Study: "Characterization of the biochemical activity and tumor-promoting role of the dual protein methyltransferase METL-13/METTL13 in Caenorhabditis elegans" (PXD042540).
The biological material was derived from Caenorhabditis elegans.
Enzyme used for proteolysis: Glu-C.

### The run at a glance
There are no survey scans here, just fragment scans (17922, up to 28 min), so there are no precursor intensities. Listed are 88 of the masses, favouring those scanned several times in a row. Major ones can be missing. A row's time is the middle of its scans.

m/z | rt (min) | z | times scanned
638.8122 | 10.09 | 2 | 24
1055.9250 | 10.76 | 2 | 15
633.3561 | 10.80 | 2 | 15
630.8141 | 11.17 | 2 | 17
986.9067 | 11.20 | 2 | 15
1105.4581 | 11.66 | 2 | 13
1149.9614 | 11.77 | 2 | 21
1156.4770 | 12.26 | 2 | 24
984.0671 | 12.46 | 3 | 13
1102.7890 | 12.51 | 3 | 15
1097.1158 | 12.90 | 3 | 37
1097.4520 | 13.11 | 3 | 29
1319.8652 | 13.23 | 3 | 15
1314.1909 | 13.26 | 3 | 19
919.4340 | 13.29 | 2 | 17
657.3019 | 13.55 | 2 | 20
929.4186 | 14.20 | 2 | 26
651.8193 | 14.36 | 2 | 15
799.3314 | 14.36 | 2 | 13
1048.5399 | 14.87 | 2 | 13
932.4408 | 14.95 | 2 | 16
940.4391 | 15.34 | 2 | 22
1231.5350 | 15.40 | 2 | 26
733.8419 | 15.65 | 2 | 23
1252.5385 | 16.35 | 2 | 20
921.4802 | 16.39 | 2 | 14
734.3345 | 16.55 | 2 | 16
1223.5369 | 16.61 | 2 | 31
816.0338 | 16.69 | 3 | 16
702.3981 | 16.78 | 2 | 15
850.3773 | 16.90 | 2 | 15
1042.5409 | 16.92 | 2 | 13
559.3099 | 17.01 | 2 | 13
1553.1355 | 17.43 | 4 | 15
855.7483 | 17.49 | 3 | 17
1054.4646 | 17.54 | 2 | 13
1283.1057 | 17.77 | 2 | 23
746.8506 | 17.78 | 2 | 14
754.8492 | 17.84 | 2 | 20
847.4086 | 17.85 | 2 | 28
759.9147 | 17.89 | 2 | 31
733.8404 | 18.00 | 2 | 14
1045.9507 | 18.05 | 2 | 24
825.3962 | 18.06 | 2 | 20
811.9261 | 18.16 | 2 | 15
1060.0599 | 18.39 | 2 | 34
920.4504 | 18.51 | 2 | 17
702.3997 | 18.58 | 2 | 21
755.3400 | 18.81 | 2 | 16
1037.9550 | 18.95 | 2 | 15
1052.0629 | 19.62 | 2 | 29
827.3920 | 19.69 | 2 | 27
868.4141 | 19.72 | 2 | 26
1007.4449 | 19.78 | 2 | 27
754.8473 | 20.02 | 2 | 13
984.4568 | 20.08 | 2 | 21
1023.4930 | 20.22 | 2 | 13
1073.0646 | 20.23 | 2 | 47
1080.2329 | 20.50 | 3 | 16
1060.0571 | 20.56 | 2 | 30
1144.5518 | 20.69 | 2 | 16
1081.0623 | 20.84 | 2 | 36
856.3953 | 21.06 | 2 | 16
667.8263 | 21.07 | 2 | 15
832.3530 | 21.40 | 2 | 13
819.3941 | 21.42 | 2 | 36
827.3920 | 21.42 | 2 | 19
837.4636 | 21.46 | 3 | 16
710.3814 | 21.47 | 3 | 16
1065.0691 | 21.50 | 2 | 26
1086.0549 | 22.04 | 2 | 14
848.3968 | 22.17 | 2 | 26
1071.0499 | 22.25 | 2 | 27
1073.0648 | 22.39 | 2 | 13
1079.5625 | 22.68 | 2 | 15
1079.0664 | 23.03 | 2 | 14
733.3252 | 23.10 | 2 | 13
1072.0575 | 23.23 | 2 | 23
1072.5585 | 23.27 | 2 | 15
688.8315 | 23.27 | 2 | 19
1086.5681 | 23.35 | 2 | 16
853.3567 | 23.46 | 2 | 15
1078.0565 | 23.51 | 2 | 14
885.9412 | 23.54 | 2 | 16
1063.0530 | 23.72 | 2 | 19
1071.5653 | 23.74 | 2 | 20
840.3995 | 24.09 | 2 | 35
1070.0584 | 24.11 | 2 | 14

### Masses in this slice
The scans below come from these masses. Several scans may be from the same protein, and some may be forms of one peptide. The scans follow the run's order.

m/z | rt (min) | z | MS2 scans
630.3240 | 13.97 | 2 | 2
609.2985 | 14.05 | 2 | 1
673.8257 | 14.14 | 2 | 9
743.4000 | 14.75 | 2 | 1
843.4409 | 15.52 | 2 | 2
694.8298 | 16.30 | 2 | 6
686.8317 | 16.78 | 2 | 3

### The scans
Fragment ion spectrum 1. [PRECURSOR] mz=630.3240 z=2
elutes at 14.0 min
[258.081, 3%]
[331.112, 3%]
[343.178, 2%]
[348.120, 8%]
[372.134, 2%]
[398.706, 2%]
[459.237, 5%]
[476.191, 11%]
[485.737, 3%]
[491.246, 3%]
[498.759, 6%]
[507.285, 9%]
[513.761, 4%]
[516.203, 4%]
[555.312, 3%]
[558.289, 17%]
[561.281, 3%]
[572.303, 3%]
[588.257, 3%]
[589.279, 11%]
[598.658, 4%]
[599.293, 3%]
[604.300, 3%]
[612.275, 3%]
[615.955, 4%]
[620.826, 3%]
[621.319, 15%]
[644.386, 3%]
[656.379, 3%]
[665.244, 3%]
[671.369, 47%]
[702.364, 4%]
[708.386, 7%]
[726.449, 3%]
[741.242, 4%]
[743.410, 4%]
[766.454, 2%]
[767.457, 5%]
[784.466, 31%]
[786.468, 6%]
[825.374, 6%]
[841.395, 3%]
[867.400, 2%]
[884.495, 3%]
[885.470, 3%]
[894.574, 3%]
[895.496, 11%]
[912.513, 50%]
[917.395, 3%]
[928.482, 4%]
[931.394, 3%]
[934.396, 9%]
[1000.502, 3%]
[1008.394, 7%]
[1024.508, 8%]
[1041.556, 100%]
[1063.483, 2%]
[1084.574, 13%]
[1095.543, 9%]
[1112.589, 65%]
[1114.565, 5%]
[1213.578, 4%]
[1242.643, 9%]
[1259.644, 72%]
Matches:
#1 GTDGKVILQEAE: near certain, 99%
Peak labels: b10 at 1041.556 | p at 1259.644 | b11 at 1112.589 | b9 at 912.513 | b7 at 671.369 | b6 at 558.289 | p-H2O++ at 621.319 | y5 at 589.279 | b9-NH3 at 895.496 | y4 at 476.191 | y6 at 702.364 | b8-H2O at 766.454

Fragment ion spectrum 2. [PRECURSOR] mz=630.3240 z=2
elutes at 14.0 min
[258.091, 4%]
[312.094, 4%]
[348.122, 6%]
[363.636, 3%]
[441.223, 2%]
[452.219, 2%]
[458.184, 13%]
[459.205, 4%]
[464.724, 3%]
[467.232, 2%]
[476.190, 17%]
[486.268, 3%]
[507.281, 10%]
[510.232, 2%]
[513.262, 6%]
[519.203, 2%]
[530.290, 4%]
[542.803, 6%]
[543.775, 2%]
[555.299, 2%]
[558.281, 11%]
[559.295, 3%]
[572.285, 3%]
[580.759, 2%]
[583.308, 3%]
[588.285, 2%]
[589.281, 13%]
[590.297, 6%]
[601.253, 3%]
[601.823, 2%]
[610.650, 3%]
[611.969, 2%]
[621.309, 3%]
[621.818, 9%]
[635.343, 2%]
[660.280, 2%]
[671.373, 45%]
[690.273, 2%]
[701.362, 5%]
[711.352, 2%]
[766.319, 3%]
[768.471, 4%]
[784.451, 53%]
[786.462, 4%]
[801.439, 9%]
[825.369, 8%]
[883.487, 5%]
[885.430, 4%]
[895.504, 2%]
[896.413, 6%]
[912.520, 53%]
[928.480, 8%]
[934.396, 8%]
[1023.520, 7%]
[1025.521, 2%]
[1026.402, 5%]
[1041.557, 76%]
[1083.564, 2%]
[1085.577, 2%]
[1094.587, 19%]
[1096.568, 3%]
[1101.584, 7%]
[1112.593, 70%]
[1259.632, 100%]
The same precursor as scan 1 and at about the same time. Recurring here: that scan's b6, b7, b9, b10, b11, y4 and y5.
Matches:
#1 GTDGKVILQEAE: near certain, 99%
Peak labels: b10 at 1041.557 | b11 at 1112.593 | b8 at 784.451 | b9 at 912.520 | b7 at 671.373 | b11-H2O at 1094.587 | y4 at 476.190 | y4-H2O at 458.184 | y5 at 589.281 | b6 at 558.281 | p-NH3++ at 621.818 | y7 at 801.439 | y10 at 1101.584 | a6 at 530.290 | y10-H2O at 1083.564 | b9-NH3 at 895.504 | y11++ at 601.823

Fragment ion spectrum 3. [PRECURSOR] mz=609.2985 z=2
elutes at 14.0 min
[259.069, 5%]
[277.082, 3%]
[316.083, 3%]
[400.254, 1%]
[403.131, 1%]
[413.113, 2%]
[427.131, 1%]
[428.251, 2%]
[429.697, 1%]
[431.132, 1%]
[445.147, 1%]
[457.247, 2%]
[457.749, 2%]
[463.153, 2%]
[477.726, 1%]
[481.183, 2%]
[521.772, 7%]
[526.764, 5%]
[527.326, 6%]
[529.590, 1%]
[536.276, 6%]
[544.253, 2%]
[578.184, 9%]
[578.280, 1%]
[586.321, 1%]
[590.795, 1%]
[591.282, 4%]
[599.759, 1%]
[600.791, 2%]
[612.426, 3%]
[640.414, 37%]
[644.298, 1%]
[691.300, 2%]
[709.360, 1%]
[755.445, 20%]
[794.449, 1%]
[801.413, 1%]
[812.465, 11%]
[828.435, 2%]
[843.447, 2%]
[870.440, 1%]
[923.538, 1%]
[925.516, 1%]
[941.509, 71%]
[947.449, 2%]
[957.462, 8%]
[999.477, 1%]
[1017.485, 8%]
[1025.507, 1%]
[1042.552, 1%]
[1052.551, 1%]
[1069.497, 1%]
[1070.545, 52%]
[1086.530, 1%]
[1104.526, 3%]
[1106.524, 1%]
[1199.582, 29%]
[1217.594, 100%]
Matches:
#1 LSARVLDGEEE: near certain, 99%
Peak labels: p at 1217.594 | b9 at 941.509 | b10 at 1070.545 | b6 at 640.414 | b7 at 755.445 | b8 at 812.465 | y5 at 578.184 | y9 at 1017.485 | b5 at 527.326 | b10-H2O++ at 526.764 | y10 at 1104.526 | p-NH3++ at 600.791 | y10-NH3++ at 544.253 | y9-H2O at 999.477 | b10-H2O at 1052.551 | b8-H2O at 794.449 | a10 at 1042.552

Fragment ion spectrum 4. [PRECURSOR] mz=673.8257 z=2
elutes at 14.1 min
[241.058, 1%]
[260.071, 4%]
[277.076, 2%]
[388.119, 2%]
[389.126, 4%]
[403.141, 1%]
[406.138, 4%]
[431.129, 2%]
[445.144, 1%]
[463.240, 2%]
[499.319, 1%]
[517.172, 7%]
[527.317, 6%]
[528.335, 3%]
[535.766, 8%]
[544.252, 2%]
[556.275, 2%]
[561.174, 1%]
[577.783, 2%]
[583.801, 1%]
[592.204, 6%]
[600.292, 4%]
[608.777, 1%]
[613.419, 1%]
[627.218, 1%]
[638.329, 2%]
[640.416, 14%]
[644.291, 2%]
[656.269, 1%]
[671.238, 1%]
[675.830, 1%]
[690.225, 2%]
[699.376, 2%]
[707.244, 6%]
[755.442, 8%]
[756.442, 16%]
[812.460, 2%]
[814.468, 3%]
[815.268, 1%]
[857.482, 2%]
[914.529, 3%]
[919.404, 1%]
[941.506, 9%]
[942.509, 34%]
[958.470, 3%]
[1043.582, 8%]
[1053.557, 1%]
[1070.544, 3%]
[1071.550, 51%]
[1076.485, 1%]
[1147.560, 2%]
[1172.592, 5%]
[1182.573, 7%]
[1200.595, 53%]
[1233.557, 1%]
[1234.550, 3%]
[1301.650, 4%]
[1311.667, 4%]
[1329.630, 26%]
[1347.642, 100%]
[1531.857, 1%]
Compared with scan 3, this peptide measures about 129.05 Da heavier. The peaks in common include scan 3's b6, b7, b8, b9 and b10. Moved by the same mass: scan 3's y5 to 707.244 (y6 here), y10 to 1233.557 (y11 here).
Matches:
#1 LSARVLDGEEEE: near certain, 99%
Peak labels: b6 at 640.416 | b9 at 941.506 | b7 at 755.442 | y4-H2O at 517.172 | b11-NH3 at 1182.573 | y5 at 592.204 | y6 at 707.244 | y3 at 406.138 | b11++ at 600.292 | b10 at 1070.544 | b8 at 812.460 | y11-NH3++ at 608.777 | y8 at 919.404 | y11 at 1233.557

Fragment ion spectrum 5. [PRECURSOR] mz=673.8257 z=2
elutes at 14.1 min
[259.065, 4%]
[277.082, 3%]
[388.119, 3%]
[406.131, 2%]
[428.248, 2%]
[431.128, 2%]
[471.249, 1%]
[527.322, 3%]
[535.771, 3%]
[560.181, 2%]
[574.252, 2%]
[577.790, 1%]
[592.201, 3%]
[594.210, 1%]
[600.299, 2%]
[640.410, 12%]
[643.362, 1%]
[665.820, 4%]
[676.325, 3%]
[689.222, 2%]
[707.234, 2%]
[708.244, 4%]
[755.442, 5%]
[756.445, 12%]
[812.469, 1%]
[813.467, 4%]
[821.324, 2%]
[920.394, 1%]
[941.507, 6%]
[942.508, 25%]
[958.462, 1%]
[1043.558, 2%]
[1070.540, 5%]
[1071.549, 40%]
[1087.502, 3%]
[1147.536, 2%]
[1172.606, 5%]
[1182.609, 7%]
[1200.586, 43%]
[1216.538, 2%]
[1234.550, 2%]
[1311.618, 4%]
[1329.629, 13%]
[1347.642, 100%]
Same precursor as scan 4 and at about the same time. The peaks in common include scan 4's b6, b7, b8, b9, b10, b11++, y5 and y6.
Matches:
#1 LSARVLDGEEEE: very likely, 90%
Peak labels: b6 at 640.410 | b9 at 941.507 | b10 at 1070.540 | b7 at 755.442 | y5 at 592.201 | b5 at 527.322 | b10++ at 535.771 | b11++ at 600.299 | y6-H2O at 689.222 | y11-NH3 at 1216.538 | y6 at 707.234 | b8 at 812.469 | b9++ at 471.249

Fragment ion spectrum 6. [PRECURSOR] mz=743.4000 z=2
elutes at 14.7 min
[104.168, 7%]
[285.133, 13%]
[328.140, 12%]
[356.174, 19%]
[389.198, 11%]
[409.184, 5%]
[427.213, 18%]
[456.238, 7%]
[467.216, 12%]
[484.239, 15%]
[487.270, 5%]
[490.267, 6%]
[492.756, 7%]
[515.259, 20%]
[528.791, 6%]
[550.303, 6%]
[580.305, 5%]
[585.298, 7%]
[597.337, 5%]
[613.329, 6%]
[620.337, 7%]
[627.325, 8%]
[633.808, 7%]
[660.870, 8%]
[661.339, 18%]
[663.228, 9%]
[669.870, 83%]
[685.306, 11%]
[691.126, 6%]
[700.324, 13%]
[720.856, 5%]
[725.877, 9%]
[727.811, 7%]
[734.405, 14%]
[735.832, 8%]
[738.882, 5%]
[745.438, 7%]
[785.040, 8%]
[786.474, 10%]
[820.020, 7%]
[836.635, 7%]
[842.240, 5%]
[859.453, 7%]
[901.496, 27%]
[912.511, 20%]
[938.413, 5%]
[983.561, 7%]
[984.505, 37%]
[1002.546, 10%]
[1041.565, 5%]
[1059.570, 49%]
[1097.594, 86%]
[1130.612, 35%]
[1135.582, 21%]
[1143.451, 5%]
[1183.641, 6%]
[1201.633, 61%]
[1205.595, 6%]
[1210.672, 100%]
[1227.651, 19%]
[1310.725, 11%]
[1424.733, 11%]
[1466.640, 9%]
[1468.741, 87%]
Matches:
#1 NAVAAGTDGKVILQE: near certain, 99%
Peak labels: b13 at 1210.672 | b12 at 1097.594 | b14++ at 669.870 | y12 at 1201.633 | y10 at 1059.570 | b11 at 984.505 | y11 at 1130.612 | y8 at 901.496 | b11-NH3++ at 484.239 | p-H2O++ at 734.405 | b8 at 700.324 | b6-NH3 at 467.216 | y3 at 389.198 | y9 at 1002.546 | y7 at 786.474 | b14-H2O++ at 660.870 | b11++ at 492.756 | b7 at 585.298 | y12-H2O at 1183.641 | b13-NH3++ at 597.337 | y10-H2O at 1041.565

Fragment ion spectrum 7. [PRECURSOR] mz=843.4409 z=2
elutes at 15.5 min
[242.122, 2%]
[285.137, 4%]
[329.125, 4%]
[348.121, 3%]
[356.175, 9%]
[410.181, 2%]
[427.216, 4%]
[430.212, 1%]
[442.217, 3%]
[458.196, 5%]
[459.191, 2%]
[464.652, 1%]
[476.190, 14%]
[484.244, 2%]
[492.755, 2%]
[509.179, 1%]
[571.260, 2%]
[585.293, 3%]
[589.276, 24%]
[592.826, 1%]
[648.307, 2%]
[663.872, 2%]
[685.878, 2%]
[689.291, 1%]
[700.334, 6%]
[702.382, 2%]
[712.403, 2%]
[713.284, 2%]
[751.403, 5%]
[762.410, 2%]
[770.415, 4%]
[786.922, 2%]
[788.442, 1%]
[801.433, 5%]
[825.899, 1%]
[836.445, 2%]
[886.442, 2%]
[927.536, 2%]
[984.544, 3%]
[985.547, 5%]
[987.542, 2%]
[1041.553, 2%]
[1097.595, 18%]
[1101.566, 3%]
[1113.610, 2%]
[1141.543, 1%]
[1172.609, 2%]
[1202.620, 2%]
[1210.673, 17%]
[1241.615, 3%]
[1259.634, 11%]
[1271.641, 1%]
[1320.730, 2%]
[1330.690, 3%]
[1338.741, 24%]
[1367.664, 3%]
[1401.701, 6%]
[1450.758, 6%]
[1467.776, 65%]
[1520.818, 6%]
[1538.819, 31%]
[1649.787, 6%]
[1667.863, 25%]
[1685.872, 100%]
Against scan 6, the neutral mass is about 200.08 Da heavier. The peaks in common include that scan's b7, b8, b11++, b12 and b13. Moved by the same mass: that scan's y3 to 589.276 (y5 here), y8 to 1101.566 (y10 here), y9 to 1202.620 (y11 here), y10 to 1259.634 (y12 here), y11 to 1330.690 (y13 here).
Matches:
#1 NAVAAGTDGKVILQEAE: near certain, 99%
Peak labels: p at 1685.872 | b15 at 1467.776 | b16 at 1538.819 | b14 at 1338.741 | y5 at 589.276 | b12 at 1097.595 | b13 at 1210.673 | y4 at 476.190 | y12 at 1259.634 | y14 at 1401.701 | b15-NH3 at 1450.758 | b8 at 700.334 | b16-H2O at 1520.818 | y7 at 801.433 | y4-H2O at 458.196 | b7 at 585.293 | y10 at 1101.566 | y12-H2O at 1241.615 | y13 at 1330.690 | y5-H2O at 571.260 | y11 at 1202.620 | b11++ at 492.755 | b14-H2O at 1320.730 | b6 at 484.244

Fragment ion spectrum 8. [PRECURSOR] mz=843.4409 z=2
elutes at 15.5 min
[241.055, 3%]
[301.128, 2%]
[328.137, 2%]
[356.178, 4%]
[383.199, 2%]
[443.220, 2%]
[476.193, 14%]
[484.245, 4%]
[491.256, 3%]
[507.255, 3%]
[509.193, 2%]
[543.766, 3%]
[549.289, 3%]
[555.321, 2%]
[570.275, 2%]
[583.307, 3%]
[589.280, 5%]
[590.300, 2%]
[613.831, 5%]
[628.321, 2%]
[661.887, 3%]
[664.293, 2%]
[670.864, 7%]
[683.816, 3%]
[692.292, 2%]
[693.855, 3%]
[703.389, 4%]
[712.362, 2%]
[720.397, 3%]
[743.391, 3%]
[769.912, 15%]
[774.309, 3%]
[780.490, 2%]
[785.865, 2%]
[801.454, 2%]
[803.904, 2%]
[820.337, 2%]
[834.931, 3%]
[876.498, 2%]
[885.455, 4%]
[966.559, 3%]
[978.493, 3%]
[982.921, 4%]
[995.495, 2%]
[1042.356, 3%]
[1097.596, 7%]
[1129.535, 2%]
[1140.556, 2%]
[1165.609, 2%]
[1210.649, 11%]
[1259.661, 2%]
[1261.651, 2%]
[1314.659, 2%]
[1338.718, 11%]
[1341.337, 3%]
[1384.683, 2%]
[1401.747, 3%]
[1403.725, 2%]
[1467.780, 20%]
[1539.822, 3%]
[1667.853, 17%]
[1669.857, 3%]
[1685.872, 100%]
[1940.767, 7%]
The same precursor as scan 7 and at about the same time. Recurring here: scan 7's b6, b12, b14, b15, y4, y5 and y12.
Matches:
#1 NAVAAGTDGKVILQEAE: near certain, 99%
Peak labels: p at 1685.872 | b15 at 1467.780 | b16++ at 769.912 | y4 at 476.193 | b14 at 1338.718 | b12 at 1097.596 | y5 at 589.280 | b10 at 885.455 | b6 at 484.245 | y14 at 1401.747 | p-NH3++ at 834.931 | y12 at 1259.661 | y14-NH3 at 1384.683 | b10++ at 443.220

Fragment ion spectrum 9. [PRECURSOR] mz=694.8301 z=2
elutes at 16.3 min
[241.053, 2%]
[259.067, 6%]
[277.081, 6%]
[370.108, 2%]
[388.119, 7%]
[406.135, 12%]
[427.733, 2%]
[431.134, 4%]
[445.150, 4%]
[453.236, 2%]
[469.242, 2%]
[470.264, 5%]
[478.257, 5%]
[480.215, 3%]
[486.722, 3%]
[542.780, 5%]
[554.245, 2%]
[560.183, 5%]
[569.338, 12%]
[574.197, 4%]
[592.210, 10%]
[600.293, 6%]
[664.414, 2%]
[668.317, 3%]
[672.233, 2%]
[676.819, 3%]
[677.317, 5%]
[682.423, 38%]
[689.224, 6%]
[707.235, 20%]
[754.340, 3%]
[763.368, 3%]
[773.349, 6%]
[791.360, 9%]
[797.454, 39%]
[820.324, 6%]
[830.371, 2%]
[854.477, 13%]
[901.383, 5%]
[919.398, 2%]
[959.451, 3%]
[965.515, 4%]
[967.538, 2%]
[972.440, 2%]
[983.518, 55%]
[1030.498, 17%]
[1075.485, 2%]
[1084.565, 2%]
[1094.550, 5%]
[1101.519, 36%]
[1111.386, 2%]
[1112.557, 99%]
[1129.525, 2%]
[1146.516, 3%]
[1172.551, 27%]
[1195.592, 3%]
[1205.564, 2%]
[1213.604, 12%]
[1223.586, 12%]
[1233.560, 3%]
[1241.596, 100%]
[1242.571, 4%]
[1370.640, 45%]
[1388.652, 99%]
Compared with scan 4, the neutral mass is about 42.01 Da heavier. The peaks in common include scan 4's y5, y6, y8 and y11. Moved by the same mass: scan 4's b6 to 682.423, b7 to 797.454, b8 to 854.477, b9 to 983.518, b10 to 1112.557.
Matches:
#1 [Acetyl]-LSARVLDGEEEE: very likely, 85%
Peak labels: b11 at 1241.596 | p at 1388.652 | b10 at 1112.557 | b9 at 983.518 | b7 at 797.454 | b6 at 682.423 | y6 at 707.235 | b8 at 854.477 | a11 at 1213.604 | b5 at 569.338 | b11-H2O at 1223.586 | y5 at 592.210 | y6-H2O at 689.224 | y7 at 820.324 | y8-H2O at 901.383 | b10-H2O at 1094.550 | b4 at 470.264 | y5-H2O at 574.197 | b9-H2O at 965.515 | y10 at 1146.516 | y11 at 1233.560 | b8++ at 427.733 | y8 at 919.398 | a10 at 1084.565 | b6-H2O at 664.414 | y9 at 1075.485

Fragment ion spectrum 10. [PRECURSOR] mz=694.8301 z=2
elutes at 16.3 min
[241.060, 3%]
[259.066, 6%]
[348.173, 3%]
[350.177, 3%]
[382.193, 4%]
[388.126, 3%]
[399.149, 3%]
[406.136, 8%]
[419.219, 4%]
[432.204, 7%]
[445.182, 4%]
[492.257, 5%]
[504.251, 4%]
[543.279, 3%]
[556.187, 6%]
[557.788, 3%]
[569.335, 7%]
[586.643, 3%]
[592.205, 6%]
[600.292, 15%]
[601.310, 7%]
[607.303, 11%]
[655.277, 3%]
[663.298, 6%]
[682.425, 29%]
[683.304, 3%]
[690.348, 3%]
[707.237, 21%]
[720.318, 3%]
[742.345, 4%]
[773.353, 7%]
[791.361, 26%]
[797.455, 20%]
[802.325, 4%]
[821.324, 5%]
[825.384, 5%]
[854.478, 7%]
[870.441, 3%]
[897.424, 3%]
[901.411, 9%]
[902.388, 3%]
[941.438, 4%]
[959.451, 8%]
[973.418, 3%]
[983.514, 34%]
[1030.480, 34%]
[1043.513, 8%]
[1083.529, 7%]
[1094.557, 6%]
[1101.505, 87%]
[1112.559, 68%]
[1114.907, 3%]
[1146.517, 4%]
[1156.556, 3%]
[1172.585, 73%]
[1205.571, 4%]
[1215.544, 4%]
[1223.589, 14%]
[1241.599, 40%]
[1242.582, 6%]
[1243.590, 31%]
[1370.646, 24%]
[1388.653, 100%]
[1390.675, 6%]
The same precursor as scan 9 and at about the same time. Shared peaks include scan 9's b7, b8, b9, b10, b11, y5, y6 and y10.
Matches:
#1 [Acetyl]-LSARVLDGEEEE: likely, 75%
Peak labels: p at 1388.653 | b10 at 1112.559 | b11 at 1241.599 | b9 at 983.514 | b6 at 682.425 | y6 at 707.237 | b7 at 797.455 | b11-H2O at 1223.589 | b5 at 569.335 | b8 at 854.478 | y5 at 592.205 | b10-H2O at 1094.557 | b9++ at 492.257 | y7-H2O at 802.325 | y11-H2O at 1215.544 | y10 at 1146.517 | b8-NH3++ at 419.219

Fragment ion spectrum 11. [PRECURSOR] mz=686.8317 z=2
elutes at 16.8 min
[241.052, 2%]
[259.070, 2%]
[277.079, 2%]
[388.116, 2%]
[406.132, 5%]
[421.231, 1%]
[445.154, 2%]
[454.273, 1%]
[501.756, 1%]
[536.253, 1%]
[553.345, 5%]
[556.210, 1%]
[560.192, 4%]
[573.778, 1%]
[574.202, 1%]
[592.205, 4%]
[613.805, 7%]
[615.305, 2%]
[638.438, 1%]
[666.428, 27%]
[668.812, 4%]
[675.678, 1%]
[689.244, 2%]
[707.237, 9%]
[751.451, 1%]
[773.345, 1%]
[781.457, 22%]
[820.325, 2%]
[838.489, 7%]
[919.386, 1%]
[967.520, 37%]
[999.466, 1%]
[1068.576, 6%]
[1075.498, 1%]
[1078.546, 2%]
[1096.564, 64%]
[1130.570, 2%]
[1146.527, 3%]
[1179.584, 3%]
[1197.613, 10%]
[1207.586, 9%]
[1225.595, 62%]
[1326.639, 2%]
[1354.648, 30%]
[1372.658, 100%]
Against scan 4, this peptide measures about 26.01 Da heavier. The peaks in common include scan 4's y5, y6 and y8. Shifted by that mass: that scan's b6 to 666.428, b7 to 781.457, b8 to 838.489, b9 to 967.520, b10 to 1096.564.
Matches:
#1 [Delta:H(2)C(2)]-LSARVLDGEEEE: likely, 80%
Peak labels: p at 1372.658 | b10 at 1096.564 | b11 at 1225.595 | b9 at 967.520 | b6 at 666.428 | b7 at 781.457 | a11 at 1197.613 | y6 at 707.237 | b11-H2O at 1207.586 | b8 at 838.489 | b5 at 553.345 | y5 at 592.205 | y10 at 1146.527 | b10-H2O at 1078.546 | int. GEEE at 445.154 | y7 at 820.325 | a6 at 638.438 | y10++ at 573.778 | b4 at 454.273 | y8 at 919.386 | y9 at 1075.498 | y5-H2O at 574.202

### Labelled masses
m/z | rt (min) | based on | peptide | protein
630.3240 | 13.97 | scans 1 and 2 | GTDGKVILQEAE | ssb-1
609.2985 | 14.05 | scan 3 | LSARVLDGEEE | ssb-1
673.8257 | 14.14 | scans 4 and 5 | LSARVLDGEEEE | ssb-1
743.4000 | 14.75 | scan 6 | NAVAAGTDGKVILQE | ssb-1
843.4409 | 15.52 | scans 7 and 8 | NAVAAGTDGKVILQEAE | ssb-1
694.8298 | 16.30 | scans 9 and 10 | [Acetyl]-LSARVLDGEEEE | ssb-1
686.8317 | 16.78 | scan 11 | [Delta:H(2)C(2)]-LSARVLDGEEEE (uncertain) | ssb-1, if the peptide is right

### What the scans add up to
- Scans 1, 2, 3, 4, 5, 6, 7, 8 and 9: 5 peptides of Lupus La protein (ssb-1, O01806). These scans cover residues 286-314 of its 396 residues. Scans 10 and 11 may belong here too.